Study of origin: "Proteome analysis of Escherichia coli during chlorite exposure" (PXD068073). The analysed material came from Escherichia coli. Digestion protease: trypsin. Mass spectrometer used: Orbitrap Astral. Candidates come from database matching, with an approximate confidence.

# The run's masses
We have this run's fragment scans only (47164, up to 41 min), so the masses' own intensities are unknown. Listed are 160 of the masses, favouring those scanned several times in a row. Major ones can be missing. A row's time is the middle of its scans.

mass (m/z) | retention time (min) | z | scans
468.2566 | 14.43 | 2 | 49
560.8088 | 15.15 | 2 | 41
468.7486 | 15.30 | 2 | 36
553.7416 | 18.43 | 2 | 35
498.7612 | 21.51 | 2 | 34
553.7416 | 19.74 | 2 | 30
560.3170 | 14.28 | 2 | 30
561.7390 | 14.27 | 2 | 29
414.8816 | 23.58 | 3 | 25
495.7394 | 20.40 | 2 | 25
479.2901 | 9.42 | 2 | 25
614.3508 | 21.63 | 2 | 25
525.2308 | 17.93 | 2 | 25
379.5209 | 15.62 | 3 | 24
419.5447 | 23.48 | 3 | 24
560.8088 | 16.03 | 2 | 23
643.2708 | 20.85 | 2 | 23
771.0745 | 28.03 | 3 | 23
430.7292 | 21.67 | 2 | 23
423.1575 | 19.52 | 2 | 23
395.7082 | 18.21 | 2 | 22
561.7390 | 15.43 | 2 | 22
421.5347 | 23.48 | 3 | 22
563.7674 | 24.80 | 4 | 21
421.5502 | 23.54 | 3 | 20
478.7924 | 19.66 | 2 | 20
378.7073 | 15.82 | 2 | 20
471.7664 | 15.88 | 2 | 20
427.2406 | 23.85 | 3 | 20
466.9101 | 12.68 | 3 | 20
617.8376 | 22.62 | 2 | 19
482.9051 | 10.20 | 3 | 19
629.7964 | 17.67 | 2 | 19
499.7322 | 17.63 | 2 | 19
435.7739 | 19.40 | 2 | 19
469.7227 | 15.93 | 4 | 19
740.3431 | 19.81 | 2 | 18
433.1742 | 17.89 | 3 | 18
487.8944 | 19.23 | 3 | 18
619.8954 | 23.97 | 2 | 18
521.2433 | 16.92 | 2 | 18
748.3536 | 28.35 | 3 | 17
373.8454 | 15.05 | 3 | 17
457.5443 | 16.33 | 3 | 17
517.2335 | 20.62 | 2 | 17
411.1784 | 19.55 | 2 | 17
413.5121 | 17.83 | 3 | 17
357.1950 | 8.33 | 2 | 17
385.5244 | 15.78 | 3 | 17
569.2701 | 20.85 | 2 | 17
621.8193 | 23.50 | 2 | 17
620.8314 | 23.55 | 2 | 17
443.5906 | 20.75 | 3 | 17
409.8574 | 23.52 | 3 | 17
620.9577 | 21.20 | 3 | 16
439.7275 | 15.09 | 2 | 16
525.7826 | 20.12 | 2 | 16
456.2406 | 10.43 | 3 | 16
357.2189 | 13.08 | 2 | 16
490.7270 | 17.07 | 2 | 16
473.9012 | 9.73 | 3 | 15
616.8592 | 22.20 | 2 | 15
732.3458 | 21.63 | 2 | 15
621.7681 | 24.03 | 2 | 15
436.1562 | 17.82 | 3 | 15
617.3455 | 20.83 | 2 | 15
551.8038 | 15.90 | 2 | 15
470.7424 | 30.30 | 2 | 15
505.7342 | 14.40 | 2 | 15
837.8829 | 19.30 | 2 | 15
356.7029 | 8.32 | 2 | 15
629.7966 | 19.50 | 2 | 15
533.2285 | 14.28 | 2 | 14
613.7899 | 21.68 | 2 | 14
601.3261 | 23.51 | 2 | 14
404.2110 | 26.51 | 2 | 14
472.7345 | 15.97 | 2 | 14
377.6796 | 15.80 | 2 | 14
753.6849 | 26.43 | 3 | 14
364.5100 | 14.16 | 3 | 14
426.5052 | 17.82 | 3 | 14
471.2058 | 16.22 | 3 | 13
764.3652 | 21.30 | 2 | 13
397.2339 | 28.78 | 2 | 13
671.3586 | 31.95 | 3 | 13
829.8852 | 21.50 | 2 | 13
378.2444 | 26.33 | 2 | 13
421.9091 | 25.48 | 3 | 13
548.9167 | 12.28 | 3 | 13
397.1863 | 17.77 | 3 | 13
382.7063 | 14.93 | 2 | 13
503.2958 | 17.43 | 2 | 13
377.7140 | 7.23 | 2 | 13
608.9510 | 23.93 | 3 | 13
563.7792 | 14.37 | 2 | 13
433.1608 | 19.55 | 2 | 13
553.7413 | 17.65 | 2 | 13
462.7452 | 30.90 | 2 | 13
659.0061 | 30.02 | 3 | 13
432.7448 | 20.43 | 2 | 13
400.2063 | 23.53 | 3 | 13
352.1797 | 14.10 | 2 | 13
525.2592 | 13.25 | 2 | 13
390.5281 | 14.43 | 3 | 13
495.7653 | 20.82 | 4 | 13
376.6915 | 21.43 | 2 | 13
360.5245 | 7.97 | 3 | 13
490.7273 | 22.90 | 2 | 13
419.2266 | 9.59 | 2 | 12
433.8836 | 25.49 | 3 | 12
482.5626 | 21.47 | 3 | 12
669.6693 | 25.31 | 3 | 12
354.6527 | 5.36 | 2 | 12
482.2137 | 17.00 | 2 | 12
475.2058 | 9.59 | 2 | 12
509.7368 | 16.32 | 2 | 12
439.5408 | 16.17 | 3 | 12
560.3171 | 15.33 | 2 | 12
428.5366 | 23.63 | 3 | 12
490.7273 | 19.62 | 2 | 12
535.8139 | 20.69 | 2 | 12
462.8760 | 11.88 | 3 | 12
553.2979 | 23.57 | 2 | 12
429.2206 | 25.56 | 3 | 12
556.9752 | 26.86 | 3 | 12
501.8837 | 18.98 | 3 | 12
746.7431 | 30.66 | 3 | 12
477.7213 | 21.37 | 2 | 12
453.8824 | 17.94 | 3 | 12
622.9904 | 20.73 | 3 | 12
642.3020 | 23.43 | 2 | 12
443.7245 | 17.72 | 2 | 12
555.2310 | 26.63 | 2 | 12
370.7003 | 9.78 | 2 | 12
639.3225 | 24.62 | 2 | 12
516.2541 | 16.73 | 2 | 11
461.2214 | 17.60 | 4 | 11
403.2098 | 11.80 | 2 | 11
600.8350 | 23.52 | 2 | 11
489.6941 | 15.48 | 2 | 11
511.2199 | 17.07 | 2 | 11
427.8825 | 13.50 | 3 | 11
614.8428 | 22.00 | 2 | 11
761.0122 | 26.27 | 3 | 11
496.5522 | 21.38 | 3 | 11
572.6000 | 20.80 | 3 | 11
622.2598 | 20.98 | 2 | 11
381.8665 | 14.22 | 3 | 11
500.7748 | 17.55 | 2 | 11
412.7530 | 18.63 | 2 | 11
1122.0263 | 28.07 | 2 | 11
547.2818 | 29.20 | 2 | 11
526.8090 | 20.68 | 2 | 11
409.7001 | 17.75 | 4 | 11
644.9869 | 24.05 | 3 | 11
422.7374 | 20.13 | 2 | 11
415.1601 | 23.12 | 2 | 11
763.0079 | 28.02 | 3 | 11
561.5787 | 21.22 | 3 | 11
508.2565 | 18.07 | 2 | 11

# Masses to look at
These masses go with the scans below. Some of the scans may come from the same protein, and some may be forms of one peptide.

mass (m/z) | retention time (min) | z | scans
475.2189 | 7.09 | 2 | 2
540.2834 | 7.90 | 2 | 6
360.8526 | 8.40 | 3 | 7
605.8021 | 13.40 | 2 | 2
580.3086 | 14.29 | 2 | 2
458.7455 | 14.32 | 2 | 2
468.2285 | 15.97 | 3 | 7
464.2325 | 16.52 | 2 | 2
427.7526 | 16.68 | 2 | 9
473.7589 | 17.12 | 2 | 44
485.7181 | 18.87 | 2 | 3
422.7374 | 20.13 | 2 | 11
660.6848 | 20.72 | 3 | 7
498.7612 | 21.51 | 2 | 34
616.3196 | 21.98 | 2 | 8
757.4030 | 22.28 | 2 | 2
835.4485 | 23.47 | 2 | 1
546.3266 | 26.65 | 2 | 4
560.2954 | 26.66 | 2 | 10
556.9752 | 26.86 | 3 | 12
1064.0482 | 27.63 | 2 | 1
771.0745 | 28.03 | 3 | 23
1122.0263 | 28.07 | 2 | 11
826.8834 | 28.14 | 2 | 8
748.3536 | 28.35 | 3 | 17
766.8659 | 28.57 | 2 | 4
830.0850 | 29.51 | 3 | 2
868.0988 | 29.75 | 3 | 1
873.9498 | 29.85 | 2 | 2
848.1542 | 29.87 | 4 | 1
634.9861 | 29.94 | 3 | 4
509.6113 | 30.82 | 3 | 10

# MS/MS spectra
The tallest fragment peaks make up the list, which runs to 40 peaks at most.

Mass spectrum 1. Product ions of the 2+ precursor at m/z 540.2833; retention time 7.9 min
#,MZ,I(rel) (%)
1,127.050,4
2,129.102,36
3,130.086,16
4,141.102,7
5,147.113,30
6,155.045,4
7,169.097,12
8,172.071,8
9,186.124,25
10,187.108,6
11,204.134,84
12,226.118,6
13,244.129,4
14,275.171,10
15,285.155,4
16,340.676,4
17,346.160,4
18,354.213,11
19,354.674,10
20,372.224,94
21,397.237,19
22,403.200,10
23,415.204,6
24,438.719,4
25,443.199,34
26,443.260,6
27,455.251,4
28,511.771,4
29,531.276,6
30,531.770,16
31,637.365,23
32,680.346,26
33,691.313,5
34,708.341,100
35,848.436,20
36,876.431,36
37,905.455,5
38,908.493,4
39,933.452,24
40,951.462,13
Hits: {"GNDRPPAPAGK": "99%"}
Source protein: Protein-methionine-sulfoxide reductase catalytic subunit MsrP (msrP, P76342)
What each peak is: 129.102 y1-H2O, 130.086 y1-NH3, 141.102 internal PA-CO, 147.113 y1, 155.045 b2-NH3, 169.097 internal PA, 172.071 b2, 186.124 y2-H2O, 187.108 y2-NH3, 204.134 y2, 226.118 internal PAG, 275.171 y3, 346.160 b7-NH3²⁺, 354.213 y4-H2O, 354.674 b7²⁺, 372.224 y4, 397.237 y8²⁺, 403.200 b8²⁺, 415.204 a4, 438.719 b9²⁺, 443.199 b4, 443.260 y5, 511.771 y10²⁺, 531.276 precursor-H2O²⁺, 531.770 precursor-NH3²⁺, 637.365 y7, 680.346 a7, 691.313 b7-NH3, 708.341 b7, 848.436 a9, 876.431 b9, 905.455 a10, 908.493 y9, 933.452 b10

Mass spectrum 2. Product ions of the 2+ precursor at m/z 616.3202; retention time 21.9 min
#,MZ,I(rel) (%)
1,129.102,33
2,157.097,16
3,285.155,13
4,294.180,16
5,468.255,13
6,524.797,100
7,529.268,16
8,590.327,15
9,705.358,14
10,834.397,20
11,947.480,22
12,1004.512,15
Hits: {"GVQLEDGPAAFK": "99%"}
Source protein: Ribosomal large subunit pseudouridine synthase B (rluB, Q8X4Q8)
What each peak is: 129.102 a2, 157.097 b2, 285.155 b3, 294.180 y2, 529.268 y10-H2O²⁺, 590.327 y6, 705.358 y7, 834.397 y8, 947.480 y9

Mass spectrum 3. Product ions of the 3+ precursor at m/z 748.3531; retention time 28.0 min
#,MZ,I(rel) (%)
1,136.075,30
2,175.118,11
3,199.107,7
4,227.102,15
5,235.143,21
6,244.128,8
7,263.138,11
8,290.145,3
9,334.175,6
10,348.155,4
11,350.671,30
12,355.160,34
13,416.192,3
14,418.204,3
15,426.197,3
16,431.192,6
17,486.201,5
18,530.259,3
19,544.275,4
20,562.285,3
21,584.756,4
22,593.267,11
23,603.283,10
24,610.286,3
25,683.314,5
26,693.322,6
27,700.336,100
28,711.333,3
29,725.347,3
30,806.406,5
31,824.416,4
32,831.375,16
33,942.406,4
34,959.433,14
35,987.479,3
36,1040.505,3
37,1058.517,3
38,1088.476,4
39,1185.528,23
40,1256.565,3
Hits: {"YVAFETIYAPEQMPGQQDR": "99%"}
Source protein: Protein-methionine-sulfoxide reductase catalytic subunit MsrP (msrP, P76342)
What each peak is: 136.075 immonium Y, 175.118 y1, 199.107 internal PE-CO, 227.102 internal PE, 235.143 a2, 263.138 b2, 290.145 y2, 334.175 b3, 348.155 internal AFE, 350.671 y6²⁺, 355.160 internal PEQ, 416.192 y7²⁺, 418.204 y3, 426.197 internal APEQ, 486.201 internal PEQM, 584.756 y10-NH3²⁺, 593.267 y10²⁺, 603.283 y5, 610.286 b5, 683.314 y6-NH3, 693.322 b6-H2O, 700.336 y6, 711.333 b6, 806.406 b7-H2O, 824.416 b7, 831.375 y7, 942.406 y8-NH3, 959.433 y8, 987.479 b8, 1058.517 b9, 1088.476 y9, 1185.528 y10, 1256.565 y11

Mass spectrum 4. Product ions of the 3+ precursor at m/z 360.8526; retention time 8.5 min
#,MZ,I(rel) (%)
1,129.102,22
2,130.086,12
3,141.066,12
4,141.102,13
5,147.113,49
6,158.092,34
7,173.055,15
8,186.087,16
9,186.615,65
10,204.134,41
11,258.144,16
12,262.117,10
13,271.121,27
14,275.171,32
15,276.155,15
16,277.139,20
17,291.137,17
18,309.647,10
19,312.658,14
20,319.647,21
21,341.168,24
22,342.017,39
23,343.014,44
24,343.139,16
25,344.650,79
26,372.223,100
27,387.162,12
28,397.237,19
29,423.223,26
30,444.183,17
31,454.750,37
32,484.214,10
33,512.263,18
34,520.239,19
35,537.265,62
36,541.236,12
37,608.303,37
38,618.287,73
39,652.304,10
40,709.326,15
Against scan 1, this peptide measures about 0.98 Da heavier. The peaks in common include that scan's y1, y2, y3, y4 and y8²⁺. Moved by the same mass, divided by the ion's charge: scan 1's b2 to 173.055, b4 to 444.183, b7 to 709.326, y10²⁺ to 512.263.
Hits: {"GN(deam)DRPPAPAGK": "99%"}
Source protein: Protein-methionine-sulfoxide reductase catalytic subunit MsrP (msrP, P76342)
What each peak is: 129.102 y1-H2O, 130.086 y1-NH3, 147.113 y1, 173.055 b2, 186.615 y4²⁺, 204.134 y2, 258.144 y3-NH3, 262.117 b5-H2O²⁺, 271.121 b5²⁺, 275.171 y3, 319.647 b6²⁺, 372.223 y4, 387.162 internal N(deam)DR, 397.237 y8²⁺, 444.183 b4, 454.750 y9²⁺, 484.214 internal N(deam)DRP, 512.263 y10²⁺, 541.236 b5, 709.326 b7

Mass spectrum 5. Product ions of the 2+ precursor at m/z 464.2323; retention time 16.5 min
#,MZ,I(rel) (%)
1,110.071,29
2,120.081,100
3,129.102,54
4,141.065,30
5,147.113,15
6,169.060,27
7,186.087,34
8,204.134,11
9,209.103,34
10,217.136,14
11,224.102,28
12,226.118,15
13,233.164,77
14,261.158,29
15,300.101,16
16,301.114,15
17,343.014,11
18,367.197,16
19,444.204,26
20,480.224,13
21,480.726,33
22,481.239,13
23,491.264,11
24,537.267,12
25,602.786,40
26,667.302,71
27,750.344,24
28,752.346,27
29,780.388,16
Hits: {"FLADNYGK": "99%"}
Source protein: Ribonuclease I (rna, P21338)
What each peak is: 120.081 immonium F, 129.102 y1-H2O, 147.113 y1, 204.134 y2, 233.164 a2, 261.158 b2, 301.114 internal ADN, 367.197 y3, 481.239 y4, 667.302 y6, 780.388 y7

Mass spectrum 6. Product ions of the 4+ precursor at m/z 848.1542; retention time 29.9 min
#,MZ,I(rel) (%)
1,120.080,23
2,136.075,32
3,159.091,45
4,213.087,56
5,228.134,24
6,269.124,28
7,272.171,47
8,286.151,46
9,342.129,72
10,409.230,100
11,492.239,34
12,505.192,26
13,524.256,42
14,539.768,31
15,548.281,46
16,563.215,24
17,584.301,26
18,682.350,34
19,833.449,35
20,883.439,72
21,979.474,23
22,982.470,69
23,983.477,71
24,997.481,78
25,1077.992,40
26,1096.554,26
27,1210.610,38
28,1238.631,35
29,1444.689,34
Hits: {"ERPPTTWNLAAPDEYGFYANVNPYVDHPR": "90%"}
Source protein: Protein-methionine-sulfoxide reductase catalytic subunit MsrP (msrP, P76342)
What each peak is: 120.080 immonium F, 136.075 immonium Y, 159.091 immonium W, 213.087 internal PD, 228.134 internal NL, 269.124 b2-NH3, 272.171 y2, 286.151 b2, 342.129 internal PDE, 409.230 y3, 505.192 internal PDEY, 524.256 y4, 539.768 b9-NH3²⁺, 548.281 b9²⁺, 682.350 b6, 883.439 y7, 979.474 y8-H2O, 982.470 b8, 983.477 b8 isotope, 997.481 y8, 1096.554 y9, 1444.689 y12

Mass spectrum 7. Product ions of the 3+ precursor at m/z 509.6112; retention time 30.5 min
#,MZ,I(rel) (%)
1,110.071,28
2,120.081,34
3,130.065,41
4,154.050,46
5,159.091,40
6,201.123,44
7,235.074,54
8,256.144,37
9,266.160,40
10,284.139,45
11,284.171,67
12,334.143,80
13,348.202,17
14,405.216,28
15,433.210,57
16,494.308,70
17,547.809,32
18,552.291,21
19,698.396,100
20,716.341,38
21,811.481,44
Hits: {"SM(ox)VVPWIGFPLHK": "99%"}
Source protein: Protein-methionine-sulfoxide reductase catalytic subunit MsrP (msrP, P76342)
What each peak is: 110.071 immonium H, 120.081 immonium F, 159.091 immonium W, 235.074 b2, 256.144 internal PW-CO, 266.160 y2-H2O, 284.139 internal PW, 284.171 y2, 334.143 b3, 348.202 internal PLH, 405.216 a4, 433.210 b4, 494.308 y4, 547.809 y9²⁺, 698.396 y6, 716.341 b6, 811.481 y7

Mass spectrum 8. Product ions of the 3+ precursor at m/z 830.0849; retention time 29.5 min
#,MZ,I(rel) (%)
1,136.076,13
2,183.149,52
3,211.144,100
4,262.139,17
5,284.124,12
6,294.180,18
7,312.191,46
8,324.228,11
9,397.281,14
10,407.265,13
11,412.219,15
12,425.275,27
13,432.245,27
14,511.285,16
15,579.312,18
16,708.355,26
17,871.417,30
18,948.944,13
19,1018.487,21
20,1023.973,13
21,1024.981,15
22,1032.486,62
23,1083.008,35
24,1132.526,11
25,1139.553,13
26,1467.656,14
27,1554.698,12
Hits: {"LPLTPADKVSGYNNFYEFGLDK": "90%"}
Source protein: Protein-methionine-sulfoxide reductase catalytic subunit MsrP (msrP, P76342)
What each peak is: 136.076 immonium Y, 183.149 a2, 211.144 b2, 262.139 y2, 284.124 internal PAD, 294.180 internal PLT-H2O, 312.191 internal PLT, 324.228 b3, 397.281 a4, 407.265 b4-H2O, 412.219 internal PADK, 425.275 b4, 432.245 y4, 511.285 internal PADKV, 579.312 y5, 708.355 y6, 871.417 y7, 1018.487 y8, 1023.973 y18-NH3²⁺, 1032.486 y18²⁺, 1083.008 y19²⁺, 1132.526 y9, 1139.553 y20²⁺

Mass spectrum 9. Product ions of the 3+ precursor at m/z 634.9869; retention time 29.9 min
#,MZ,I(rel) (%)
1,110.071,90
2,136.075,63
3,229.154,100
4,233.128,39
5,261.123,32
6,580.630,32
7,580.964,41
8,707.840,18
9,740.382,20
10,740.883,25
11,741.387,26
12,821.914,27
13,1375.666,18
Hits: {"YPYVEGLRLDEAMHPL": "60%"}
Source protein: Protein-methionine-sulfoxide reductase catalytic subunit MsrP (msrP, P76342), if the peptide is right
What each peak is: 110.071 immonium H, 136.075 immonium Y, 229.154 y2, 233.128 a2, 261.123 b2, 580.630 y15³⁺, 580.964 y15³⁺ isotope, 740.382 y13²⁺, 740.883 y13²⁺ isotope, 741.387 y13²⁺ 2nd isotope, 821.914 y14²⁺

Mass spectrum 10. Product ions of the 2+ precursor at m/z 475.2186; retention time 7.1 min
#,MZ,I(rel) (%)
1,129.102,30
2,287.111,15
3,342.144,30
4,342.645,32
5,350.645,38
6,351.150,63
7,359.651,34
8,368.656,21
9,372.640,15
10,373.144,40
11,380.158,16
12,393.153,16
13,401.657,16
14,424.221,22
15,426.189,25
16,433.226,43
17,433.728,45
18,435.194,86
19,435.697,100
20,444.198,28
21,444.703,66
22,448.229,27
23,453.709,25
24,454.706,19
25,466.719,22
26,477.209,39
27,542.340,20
Hits: unknown

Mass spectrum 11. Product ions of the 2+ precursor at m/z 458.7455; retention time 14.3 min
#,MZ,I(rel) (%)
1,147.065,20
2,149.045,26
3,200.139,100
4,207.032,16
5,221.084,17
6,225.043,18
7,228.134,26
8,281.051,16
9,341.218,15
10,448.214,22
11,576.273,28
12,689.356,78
Hits: {"NILQSGER": "90%"}
Source protein: Ribosomal large subunit pseudouridine synthase C (rluC, P0AA39)
What each peak is: 200.139 a2, 228.134 b2, 341.218 b3, 448.214 y4, 576.273 y5, 689.356 y6

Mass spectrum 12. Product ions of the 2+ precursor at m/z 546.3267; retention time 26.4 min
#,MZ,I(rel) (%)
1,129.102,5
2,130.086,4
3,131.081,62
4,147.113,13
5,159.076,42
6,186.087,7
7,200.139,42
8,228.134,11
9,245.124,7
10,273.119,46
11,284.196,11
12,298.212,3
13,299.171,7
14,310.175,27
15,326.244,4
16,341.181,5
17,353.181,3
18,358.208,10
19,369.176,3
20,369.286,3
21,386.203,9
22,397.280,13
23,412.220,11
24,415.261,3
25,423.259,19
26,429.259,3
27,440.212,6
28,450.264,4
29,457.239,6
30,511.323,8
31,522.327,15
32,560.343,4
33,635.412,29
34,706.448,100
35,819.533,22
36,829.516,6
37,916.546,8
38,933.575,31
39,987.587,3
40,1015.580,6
Hits: {"SANIALVLYK": "99%"}
Source protein: Large ribosomal subunit protein uL2 (rplB, P60424)
What each peak is: 129.102 y1-H2O, 130.086 y1-NH3, 131.081 a2, 147.113 y1, 159.076 b2, 186.087 internal AN, 200.139 internal NI-CO, 228.134 internal NI, 245.124 a3, 273.119 b3, 284.196 internal ALV, 298.212 internal IAL, 299.171 internal ANI, 310.175 y2, 326.244 internal LVL, 358.208 a4, 369.176 b4-NH3, 386.203 b4, 397.280 internal IALV, 423.259 y3, 440.212 b5-NH3, 457.239 b5, 522.327 y4, 635.412 y5, 706.448 y6, 819.533 y7, 916.546 y8-NH3, 933.575 y8, 987.587 y9-NH3

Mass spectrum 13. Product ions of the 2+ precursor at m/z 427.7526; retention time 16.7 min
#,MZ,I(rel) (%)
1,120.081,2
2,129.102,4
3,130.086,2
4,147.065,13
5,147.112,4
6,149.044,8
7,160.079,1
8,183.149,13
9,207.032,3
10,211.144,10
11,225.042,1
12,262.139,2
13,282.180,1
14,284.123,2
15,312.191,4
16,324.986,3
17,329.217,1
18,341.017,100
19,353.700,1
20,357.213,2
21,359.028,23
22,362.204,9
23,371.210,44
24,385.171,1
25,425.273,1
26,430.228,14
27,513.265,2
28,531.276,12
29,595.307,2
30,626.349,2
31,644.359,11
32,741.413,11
Against scan 8, the neutral mass is about 1633.74 Da lighter. Shared peaks include that scan's b2, b4 and y2.
Hits: {"LPLTPADK": "99%"}
Source protein: Protein-methionine-sulfoxide reductase catalytic subunit MsrP (msrP, P76342)
What each peak is: 129.102 y1-H2O, 130.086 y1-NH3, 147.112 y1, 183.149 a2, 211.144 b2, 262.139 y2, 284.123 internal PAD, 312.191 internal PLT, 362.204 y7-H2O²⁺, 371.210 y7²⁺, 385.171 internal TPAD, 425.273 b4, 430.228 y4, 513.265 y5-H2O, 531.276 y5, 595.307 internal PLTPAD, 626.349 y6-H2O, 644.359 y6, 741.413 y7

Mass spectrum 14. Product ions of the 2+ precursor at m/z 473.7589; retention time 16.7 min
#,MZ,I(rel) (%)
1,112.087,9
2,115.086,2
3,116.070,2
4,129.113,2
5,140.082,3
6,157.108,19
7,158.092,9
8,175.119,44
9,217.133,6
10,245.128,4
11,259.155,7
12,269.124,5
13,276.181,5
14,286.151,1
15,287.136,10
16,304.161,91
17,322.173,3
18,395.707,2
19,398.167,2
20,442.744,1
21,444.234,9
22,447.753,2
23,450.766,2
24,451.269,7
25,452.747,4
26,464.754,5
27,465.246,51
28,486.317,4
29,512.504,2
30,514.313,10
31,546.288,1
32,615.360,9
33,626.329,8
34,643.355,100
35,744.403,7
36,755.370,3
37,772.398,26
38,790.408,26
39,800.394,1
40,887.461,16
Hits: {"RFPLEER": "99%"}
Source protein: Protein-methionine-sulfoxide reductase catalytic subunit MsrP (msrP, P76342)
What each peak is: 112.087 immonium R-NH3, 129.113 a1, 157.108 y1-H2O, 158.092 y1-NH3, 175.119 y1, 217.133 internal FP-CO, 245.128 internal FP, 276.181 a2, 286.151 y2-H2O, 287.136 y2-NH3, 304.161 y2, 322.173 y5²⁺, 395.707 y6²⁺, 464.754 precursor-H2O²⁺, 465.246 precursor-NH3²⁺, 486.317 a4, 514.313 b4, 546.288 y4, 615.360 a5, 626.329 b5-NH3, 643.355 b5, 744.403 a6, 755.370 b6-NH3, 772.398 b6, 790.408 y6

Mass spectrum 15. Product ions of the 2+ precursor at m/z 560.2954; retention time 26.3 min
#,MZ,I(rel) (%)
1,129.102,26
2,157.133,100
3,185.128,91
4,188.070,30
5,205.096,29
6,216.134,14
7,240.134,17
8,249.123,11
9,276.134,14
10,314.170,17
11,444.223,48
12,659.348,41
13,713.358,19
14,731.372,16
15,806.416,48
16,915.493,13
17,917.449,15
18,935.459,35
Hits: {"ALEFSKPAAW": "99%"}
Source protein: Protein-methionine-sulfoxide reductase catalytic subunit MsrP (msrP, P76342)
What each peak is: 157.133 a2, 185.128 b2, 205.096 y1, 216.134 internal SK, 240.134 internal PAA, 276.134 y2, 314.170 b3, 444.223 y4, 659.348 y6, 806.416 y7, 915.493 b9, 917.449 y8-H2O, 935.459 y8

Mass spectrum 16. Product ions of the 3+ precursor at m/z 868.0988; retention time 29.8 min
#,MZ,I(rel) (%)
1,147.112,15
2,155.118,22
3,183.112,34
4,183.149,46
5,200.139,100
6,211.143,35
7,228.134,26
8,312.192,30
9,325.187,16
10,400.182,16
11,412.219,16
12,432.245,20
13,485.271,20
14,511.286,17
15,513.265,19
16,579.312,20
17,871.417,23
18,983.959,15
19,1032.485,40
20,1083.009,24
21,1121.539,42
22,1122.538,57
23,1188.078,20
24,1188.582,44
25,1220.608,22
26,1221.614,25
Compared with scan 8, the neutral mass is about 114.04 Da heavier. Shared peaks include that scan's y4, y5, y7, y18²⁺ and y19²⁺. Shifted by that mass: that scan's b2 to 325.187 (b3 here).
Hits: {"NLPLTPADKVSGYNNFYEFGLDK": "90%"}
Source protein: Protein-methionine-sulfoxide reductase catalytic subunit MsrP (msrP, P76342)
What each peak is: 147.112 y1, 183.149 internal LP-CO, 200.139 a2, 211.143 internal LP, 228.134 b2, 312.192 internal PLT, 325.187 b3, 412.219 internal PADK, 432.245 y4, 511.286 internal PADKV, 579.312 y5, 871.417 y7, 983.959 y17²⁺, 1032.485 y18²⁺, 1083.009 y19²⁺, 1188.078 y21²⁺, 1188.582 y21²⁺ isotope

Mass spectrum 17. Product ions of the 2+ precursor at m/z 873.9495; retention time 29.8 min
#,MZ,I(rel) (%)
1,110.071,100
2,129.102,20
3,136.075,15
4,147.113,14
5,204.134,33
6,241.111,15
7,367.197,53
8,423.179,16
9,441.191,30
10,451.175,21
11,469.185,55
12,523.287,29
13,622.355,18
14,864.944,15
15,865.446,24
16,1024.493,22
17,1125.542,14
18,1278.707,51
Hits: {"EAMHPLTLMTVGVYGK": "90%"}
Source protein: Protein-methionine-sulfoxide reductase catalytic subunit MsrP (msrP, P76342)
What each peak is: 110.071 immonium H, 129.102 y1-H2O, 136.075 immonium Y, 147.113 y1, 204.134 y2, 367.197 y3, 441.191 a4, 451.175 b4-H2O, 469.185 b4, 523.287 y5, 622.355 y6, 864.944 precursor-H2O²⁺, 865.446 precursor-H2O²⁺ isotope, 1024.493 b9, 1125.542 b10, 1278.707 y12

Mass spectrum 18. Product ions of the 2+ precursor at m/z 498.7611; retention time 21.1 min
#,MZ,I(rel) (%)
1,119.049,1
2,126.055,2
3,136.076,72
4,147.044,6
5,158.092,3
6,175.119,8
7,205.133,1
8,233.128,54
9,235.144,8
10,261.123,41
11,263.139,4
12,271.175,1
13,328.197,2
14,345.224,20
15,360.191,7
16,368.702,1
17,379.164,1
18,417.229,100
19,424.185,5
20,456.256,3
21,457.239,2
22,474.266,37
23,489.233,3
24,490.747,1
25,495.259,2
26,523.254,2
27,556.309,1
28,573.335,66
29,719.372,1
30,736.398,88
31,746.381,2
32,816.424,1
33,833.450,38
Hits: {"YPYVEGLR": "99%"}
Source protein: Protein-methionine-sulfoxide reductase catalytic subunit MsrP (msrP, P76342)
What each peak is: 136.076 immonium Y, 158.092 y1-NH3, 175.119 y1, 233.128 a2, 235.144 internal YV-CO, 261.123 b2, 263.139 internal YV, 271.175 y2-NH3, 328.197 y3-NH3, 345.224 y3, 360.191 y6-NH3²⁺, 368.702 y6²⁺, 417.229 y7²⁺, 424.185 b3, 456.256 y4-H2O, 457.239 y4-NH3, 474.266 y4, 489.233 internal PYVE, 495.259 a4, 523.254 b4, 556.309 y5-NH3, 573.335 y5, 719.372 y6-NH3, 736.398 y6, 816.424 y7-NH3, 833.450 y7

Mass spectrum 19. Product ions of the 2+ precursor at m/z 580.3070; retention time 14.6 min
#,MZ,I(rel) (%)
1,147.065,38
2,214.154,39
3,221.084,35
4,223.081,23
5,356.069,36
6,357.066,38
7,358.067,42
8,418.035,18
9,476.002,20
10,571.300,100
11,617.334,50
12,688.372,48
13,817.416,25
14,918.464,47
Hits: {"QLTEAGTGLNR": "90%"}
Source protein: Ribosomal large subunit pseudouridine synthase C (rluC, P0AA39)
What each peak is: 214.154 a2, 571.300 precursor-H2O²⁺, 617.334 y6, 688.372 y7, 817.416 y8, 918.464 y9

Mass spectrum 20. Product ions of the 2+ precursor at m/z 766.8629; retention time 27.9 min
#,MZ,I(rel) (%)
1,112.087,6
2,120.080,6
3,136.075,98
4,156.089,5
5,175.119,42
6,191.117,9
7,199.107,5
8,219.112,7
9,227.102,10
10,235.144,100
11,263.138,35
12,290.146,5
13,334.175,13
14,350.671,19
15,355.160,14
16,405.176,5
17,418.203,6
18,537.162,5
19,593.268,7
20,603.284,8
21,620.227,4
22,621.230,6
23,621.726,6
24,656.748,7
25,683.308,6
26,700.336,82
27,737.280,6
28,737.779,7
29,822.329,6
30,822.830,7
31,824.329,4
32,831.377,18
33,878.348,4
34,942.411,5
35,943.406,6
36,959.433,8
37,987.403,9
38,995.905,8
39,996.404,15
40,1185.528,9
Against scan 3, this peptide measures about 710.33 Da lighter. The peaks in common include that scan's y3, y5, y6, y6²⁺, y7, y8, y10 and y10²⁺.
Hits: {"IYAPEQMPGQQDR": "99%"}
Source protein: Protein-methionine-sulfoxide reductase catalytic subunit MsrP (msrP, P76342)
What each peak is: 112.087 immonium R-NH3, 136.075 immonium Y, 175.119 y1, 199.107 internal PE-CO, 227.102 internal PE, 290.146 y2, 350.671 y6²⁺, 355.160 internal PEQ, 418.203 y3, 593.268 y10²⁺, 603.284 y5, 683.308 y6-NH3, 700.336 y6, 831.377 y7, 942.411 y8-NH3, 943.406 y8-NH3 isotope, 959.433 y8, 1185.528 y10

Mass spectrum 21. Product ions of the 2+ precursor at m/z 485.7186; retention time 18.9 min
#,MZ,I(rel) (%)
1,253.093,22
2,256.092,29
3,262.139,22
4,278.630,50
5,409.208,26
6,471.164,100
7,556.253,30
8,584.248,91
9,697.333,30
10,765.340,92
Hits: {"ESGLFDM(ox)R": "90%"}
Source protein: 4-hydroxy-tetrahydrodipicolinate reductase (dapB, P04036)
What each peak is: 256.092 b3-H2O, 584.248 y4, 697.333 y5

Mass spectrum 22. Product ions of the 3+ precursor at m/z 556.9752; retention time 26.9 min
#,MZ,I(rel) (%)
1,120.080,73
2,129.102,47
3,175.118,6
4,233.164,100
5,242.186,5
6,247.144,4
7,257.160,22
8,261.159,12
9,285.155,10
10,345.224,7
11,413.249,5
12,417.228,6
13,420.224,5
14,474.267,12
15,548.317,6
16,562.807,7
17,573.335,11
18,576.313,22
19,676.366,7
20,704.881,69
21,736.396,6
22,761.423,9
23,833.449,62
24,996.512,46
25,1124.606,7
Against scan 18, this peptide measures about 672.40 Da heavier. The peaks in common include scan 18's y1, y3, y4, y5, y6, y7 and y7²⁺.
Hits: {"FIGGGLKYPYVEGLR": "99%"}
Source protein: Protein-methionine-sulfoxide reductase catalytic subunit MsrP (msrP, P76342)
What each peak is: 120.080 immonium F, 175.118 y1, 233.164 a2, 242.186 internal LK, 261.159 b2, 285.155 internal IGGG, 345.224 y3, 417.228 y7²⁺, 474.267 y4, 562.807 y9²⁺, 573.335 y5, 676.366 y12²⁺, 704.881 y13²⁺, 736.396 y6, 761.423 y14²⁺, 833.449 y7, 996.512 y8, 1124.606 y9

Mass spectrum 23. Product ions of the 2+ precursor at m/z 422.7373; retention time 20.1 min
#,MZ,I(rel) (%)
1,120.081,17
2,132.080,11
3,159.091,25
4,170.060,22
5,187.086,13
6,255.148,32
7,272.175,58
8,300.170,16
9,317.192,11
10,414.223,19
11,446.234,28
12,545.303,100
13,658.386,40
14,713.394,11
Hits: {"WIVEAAR": "99%"}
Source protein: Small ribosomal subunit protein uS7 (rpsG, P66607)
What each peak is: 159.091 immonium W, 272.175 a2, 300.170 b2, 317.192 y3, 414.223 precursor-NH3²⁺, 446.234 y4, 545.303 y5, 658.386 y6

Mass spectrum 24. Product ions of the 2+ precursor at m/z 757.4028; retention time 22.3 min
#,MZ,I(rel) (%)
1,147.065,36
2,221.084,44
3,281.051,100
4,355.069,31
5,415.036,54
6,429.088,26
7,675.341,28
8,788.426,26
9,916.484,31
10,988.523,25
Hits: {"VANLEAQLAEAQTR": "60%"}
Source protein: Protein GrpE (grpE, P09372), if the peptide is right
What each peak is: 675.341 y6, 788.426 y7, 916.484 y8

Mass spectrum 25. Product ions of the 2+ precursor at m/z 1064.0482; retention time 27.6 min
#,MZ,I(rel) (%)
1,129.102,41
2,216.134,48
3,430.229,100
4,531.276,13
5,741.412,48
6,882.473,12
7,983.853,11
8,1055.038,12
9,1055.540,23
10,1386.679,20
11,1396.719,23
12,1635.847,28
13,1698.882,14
Relative to scan 13, this peptide measures about 1272.59 Da heavier. Recurring here: that scan's y4, y5 and y7.
Hits: {"EFSKPAAWQNNLPLTPADK": "90%"}
Source protein: Protein-methionine-sulfoxide reductase catalytic subunit MsrP (msrP, P76342)
What each peak is: 129.102 y1-H2O, 216.134 internal SK, 430.229 y4, 531.276 y5, 741.412 y7, 882.473 y16²⁺, 1055.038 precursor-H2O²⁺, 1055.540 precursor-NH3²⁺, 1386.679 b12, 1396.719 y12, 1635.847 y15

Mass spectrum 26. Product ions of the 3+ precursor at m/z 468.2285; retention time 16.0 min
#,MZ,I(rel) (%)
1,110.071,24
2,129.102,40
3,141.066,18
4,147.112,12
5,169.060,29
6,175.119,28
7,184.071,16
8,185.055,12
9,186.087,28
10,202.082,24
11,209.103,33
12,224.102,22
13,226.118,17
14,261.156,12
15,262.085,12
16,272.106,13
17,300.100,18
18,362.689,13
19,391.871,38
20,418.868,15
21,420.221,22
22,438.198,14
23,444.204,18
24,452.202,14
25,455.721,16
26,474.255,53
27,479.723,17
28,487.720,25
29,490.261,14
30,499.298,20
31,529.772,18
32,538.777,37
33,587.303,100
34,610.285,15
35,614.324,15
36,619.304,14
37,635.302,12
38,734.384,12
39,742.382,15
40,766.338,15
Hits: {"NDPEGRPTVFDR": "99%"}
Source protein: Ribosomal large subunit pseudouridine synthase B (rluB, Q8X4Q8)
What each peak is: 175.119 y1, 202.082 a2, 391.871 y10³⁺, 474.255 y8²⁺, 529.772 y9-H2O²⁺, 538.777 y9²⁺, 587.303 y10²⁺, 734.384 y6

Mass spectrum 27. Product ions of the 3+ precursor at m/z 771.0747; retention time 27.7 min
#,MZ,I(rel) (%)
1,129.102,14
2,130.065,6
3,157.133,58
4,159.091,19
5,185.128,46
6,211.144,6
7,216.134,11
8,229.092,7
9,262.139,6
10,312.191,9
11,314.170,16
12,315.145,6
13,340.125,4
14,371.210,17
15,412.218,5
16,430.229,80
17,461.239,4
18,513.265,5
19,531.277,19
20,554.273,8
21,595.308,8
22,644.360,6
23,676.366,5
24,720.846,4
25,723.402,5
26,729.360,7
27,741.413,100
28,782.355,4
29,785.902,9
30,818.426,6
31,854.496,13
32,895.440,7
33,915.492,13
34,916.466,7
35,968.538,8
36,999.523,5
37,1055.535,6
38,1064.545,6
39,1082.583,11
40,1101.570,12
Against scan 25, the neutral mass is about 184.12 Da heavier. The peaks in common include scan 25's y4, y5 and y7.
Hits: {"ALEFSKPAAWQNNLPLTPADK": "99%"}
Source protein: Protein-methionine-sulfoxide reductase catalytic subunit MsrP (msrP, P76342)
What each peak is: 129.102 y1-H2O, 157.133 a2, 159.091 immonium W, 185.128 b2, 211.144 internal LP, 216.134 internal SK, 229.092 internal NN, 262.139 y2, 312.191 internal PLT, 314.170 b3, 315.145 internal WQ, 371.210 y7²⁺, 412.218 y4-H2O, 430.229 y4, 461.239 b4, 513.265 y5-H2O, 531.277 y5, 554.273 internal PAAWQ, 595.308 internal PLTPAD, 644.360 y6, 676.366 b6, 720.846 b13-NH3²⁺, 723.402 y7-H2O, 729.360 b13²⁺, 741.413 y7, 785.902 b14²⁺, 818.426 y15²⁺, 854.496 y8, 915.492 b9, 968.538 y9, 999.523 y18²⁺, 1055.535 y19-NH3²⁺, 1082.583 y10, 1101.570 b10

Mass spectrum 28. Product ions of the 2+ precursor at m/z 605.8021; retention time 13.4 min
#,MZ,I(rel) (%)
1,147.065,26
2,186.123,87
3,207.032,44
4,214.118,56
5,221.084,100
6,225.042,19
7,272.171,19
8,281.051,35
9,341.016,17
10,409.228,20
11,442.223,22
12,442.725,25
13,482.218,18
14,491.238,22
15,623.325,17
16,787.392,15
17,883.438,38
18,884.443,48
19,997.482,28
Against scan 6, the neutral mass is about 2179.00 Da lighter. Recurring here: scan 6's y2, y3, y7 and y8.
Hits: {"NVNPYVDHPR": "99%"}
Source protein: Protein-methionine-sulfoxide reductase catalytic subunit MsrP (msrP, P76342)
What each peak is: 186.123 a2, 214.118 b2, 272.171 y2, 409.228 y3, 442.223 y7²⁺, 623.325 y5, 883.438 y7, 997.482 y8

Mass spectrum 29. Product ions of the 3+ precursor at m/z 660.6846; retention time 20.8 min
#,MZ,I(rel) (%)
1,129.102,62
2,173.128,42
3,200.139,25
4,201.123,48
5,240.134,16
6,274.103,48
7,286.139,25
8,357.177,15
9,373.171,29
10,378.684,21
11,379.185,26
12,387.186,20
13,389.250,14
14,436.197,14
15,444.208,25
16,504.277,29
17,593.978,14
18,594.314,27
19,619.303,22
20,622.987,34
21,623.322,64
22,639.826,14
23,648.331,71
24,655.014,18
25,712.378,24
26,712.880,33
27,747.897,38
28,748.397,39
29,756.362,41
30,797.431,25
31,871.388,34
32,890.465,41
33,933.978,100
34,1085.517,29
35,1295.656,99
Hits: {"ISGEVAKPLTLDHDDLTR": "99%"}
Source protein: Protein-methionine-sulfoxide reductase catalytic subunit MsrP (msrP, P76342)
What each peak is: 173.128 a2, 200.139 internal AK, 201.123 b2, 240.134 b3-H2O, 274.103 internal SGE, 286.139 internal GEV, 357.177 internal GEVA, 373.171 internal SGEV, 378.684 y6²⁺, 387.186 b4, 389.250 y3, 436.197 y7²⁺, 504.277 y4, 593.978 y16³⁺, 594.314 y16³⁺ isotope, 619.303 y5, 622.987 y17³⁺, 623.322 y17³⁺ isotope, 648.331 y11²⁺, 655.014 precursor-NH3³⁺, 712.378 y12²⁺, 712.880 y12²⁺ isotope, 747.897 y13²⁺, 748.397 y13²⁺ isotope, 756.362 y6, 797.431 y14²⁺, 871.388 y7, 890.465 y16²⁺, 933.978 y17²⁺, 1085.517 y9, 1295.656 y11

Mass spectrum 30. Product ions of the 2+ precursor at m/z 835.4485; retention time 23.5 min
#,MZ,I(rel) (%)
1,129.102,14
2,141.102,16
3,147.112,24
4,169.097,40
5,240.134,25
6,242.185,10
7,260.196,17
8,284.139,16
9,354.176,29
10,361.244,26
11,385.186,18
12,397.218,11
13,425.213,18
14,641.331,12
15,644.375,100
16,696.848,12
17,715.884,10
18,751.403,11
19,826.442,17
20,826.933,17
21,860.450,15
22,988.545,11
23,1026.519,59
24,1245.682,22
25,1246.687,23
Hits: {"PAANAGSLKTDPWTLK": "99%"}
Source protein: Protein-methionine-sulfoxide reductase catalytic subunit MsrP (msrP, P76342)
What each peak is: 129.102 y1-H2O, 141.102 a2, 147.112 y1, 169.097 b2, 240.134 b3, 242.185 y2-H2O, 260.196 y2, 284.139 internal PW, 354.176 b4, 361.244 y3, 385.186 internal PWT, 397.218 a5, 425.213 b5, 644.375 y5, 696.848 b14-H2O²⁺, 715.884 y13²⁺, 751.403 y14²⁺, 826.442 precursor-H2O²⁺, 826.933 precursor-NH3²⁺, 860.450 y7, 988.545 y8, 1026.519 b11, 1245.682 y11, 1246.687 y11 isotope

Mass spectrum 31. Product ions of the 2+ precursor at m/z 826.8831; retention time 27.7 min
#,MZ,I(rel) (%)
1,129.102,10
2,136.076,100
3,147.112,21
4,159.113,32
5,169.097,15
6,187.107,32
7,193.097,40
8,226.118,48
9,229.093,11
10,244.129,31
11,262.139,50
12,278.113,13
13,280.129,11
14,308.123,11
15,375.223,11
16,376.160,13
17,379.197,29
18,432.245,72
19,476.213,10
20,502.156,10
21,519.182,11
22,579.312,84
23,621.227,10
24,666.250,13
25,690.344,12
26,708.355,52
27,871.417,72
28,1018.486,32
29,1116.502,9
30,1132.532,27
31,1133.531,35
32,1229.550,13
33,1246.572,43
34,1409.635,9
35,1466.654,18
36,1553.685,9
Against scan 8, the neutral mass is about 835.48 Da lighter. Shared peaks include that scan's y2, y4, y5, y6, y7, y8 and y9.
Hits: {"VSGYNNFYEFGLDK": "99%"}
Source protein: Protein-methionine-sulfoxide reductase catalytic subunit MsrP (msrP, P76342)
What each peak is: 129.102 y1-H2O, 136.076 immonium Y, 147.112 y1, 159.113 a2, 169.097 b2-H2O, 187.107 b2, 226.118 b3-H2O, 229.093 internal NN, 244.129 b3, 262.139 y2, 278.113 internal YN, 308.123 internal SGY, 375.223 y3, 376.160 internal NNF, 432.245 y4, 579.312 y5, 690.344 y6-H2O, 708.355 y6, 871.417 y7, 1018.486 y8, 1132.532 y9, 1133.531 y9 isotope, 1229.550 y10-NH3, 1246.572 y10, 1409.635 y11, 1466.654 y12, 1553.685 y13

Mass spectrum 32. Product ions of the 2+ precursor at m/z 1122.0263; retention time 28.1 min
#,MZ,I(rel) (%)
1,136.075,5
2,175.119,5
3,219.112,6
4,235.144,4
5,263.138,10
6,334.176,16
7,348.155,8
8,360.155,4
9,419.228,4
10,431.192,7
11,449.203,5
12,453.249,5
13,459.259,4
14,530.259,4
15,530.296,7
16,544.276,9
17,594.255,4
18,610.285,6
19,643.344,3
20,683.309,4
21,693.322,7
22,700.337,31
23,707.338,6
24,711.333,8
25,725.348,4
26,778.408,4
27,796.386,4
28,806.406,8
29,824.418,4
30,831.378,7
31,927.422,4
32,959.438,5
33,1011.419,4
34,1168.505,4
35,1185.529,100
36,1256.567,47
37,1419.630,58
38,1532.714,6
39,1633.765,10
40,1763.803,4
The same neutral mass as scan 3, in a different charge state and at about the same time. Recurring here: scan 3's b6, b7, y1, y6, y7, y8, y10 and y11.
Hits: {"YVAFETIYAPEQMPGQQDR": "99%"}
Source protein: Protein-methionine-sulfoxide reductase catalytic subunit MsrP (msrP, P76342)
What each peak is: 136.075 immonium Y, 175.119 y1, 219.112 internal AF, 235.144 a2, 263.138 b2, 334.176 b3, 348.155 internal AFE, 449.203 internal AFET, 610.285 b5, 683.309 y6-NH3, 693.322 b6-H2O, 700.337 y6, 711.333 b6, 806.406 b7-H2O, 824.418 b7, 831.378 y7, 959.438 y8, 1168.505 y10-NH3, 1185.529 y10, 1256.567 y11, 1419.630 y12, 1532.714 y13, 1633.765 y14

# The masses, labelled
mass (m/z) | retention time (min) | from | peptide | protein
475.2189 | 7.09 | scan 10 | unknown | -
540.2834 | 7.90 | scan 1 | GNDRPPAPAGK | msrP
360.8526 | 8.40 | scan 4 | GN(deam)DRPPAPAGK | msrP
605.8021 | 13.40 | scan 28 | NVNPYVDHPR | msrP
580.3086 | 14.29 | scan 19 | QLTEAGTGLNR | rluC
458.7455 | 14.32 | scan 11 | NILQSGER | rluC
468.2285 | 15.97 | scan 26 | NDPEGRPTVFDR | rluB
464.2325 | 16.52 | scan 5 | FLADNYGK | rna
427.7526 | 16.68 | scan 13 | LPLTPADK | msrP
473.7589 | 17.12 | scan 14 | RFPLEER | msrP
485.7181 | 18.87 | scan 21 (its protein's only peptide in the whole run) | ESGLFDM(ox)R | dapB (rests on one peptide)
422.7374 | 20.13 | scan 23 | WIVEAAR | rpsG
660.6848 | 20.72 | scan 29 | ISGEVAKPLTLDHDDLTR | msrP
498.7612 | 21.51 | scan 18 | YPYVEGLR | msrP
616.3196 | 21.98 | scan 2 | GVQLEDGPAAFK | rluB
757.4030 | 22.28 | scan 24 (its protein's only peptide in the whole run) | VANLEAQLAEAQTR (uncertain) | grpE, if the peptide is right (rests on one peptide)
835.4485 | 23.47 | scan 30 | PAANAGSLKTDPWTLK | msrP
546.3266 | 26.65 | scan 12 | SANIALVLYK | rplB
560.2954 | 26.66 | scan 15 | ALEFSKPAAW | msrP
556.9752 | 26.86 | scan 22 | FIGGGLKYPYVEGLR | msrP
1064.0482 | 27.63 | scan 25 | EFSKPAAWQNNLPLTPADK | msrP
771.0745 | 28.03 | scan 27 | ALEFSKPAAWQNNLPLTPADK | msrP
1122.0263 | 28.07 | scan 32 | YVAFETIYAPEQMPGQQDR | msrP
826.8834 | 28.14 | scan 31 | VSGYNNFYEFGLDK | msrP
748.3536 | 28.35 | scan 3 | YVAFETIYAPEQMPGQQDR | msrP
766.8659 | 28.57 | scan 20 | IYAPEQMPGQQDR | msrP
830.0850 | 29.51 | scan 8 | LPLTPADKVSGYNNFYEFGLDK | msrP
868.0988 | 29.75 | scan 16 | NLPLTPADKVSGYNNFYEFGLDK | msrP
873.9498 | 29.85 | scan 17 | EAMHPLTLMTVGVYGK | msrP
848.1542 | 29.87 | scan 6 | ERPPTTWNLAAPDEYGFYANVNPYVDHPR | msrP
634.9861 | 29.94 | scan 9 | YPYVEGLRLDEAMHPL (uncertain) | msrP, if the peptide is right
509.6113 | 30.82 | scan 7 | SM(ox)VVPWIGFPLHK | msrP

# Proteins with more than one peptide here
- Scans 1, 3, 4, 6, 7, 8, 13, 14, 15, 16, 17, 18, 20, 22, 25, 27, 28, 29, 30, 31 and 32: 19 peptides of Protein-methionine-sulfoxide reductase catalytic subunit MsrP (msrP, P76342). These scans cover residues 52-97, 100-140, 151-163, 176-209, 212-227 and 261-289 of its 334 residues. Scan 9 may belong here too.
- Scans 2 and 26: 2 peptides of Ribosomal large subunit pseudouridine synthase B (rluB, Q8X4Q8). These scans cover residues 83-94 and 159-170 of its 290 residues.
- Scans 11 and 19: 2 peptides of Ribosomal large subunit pseudouridine synthase C (rluC, P0AA39). These scans cover residues 198-205 and 269-279 of its 319 residues.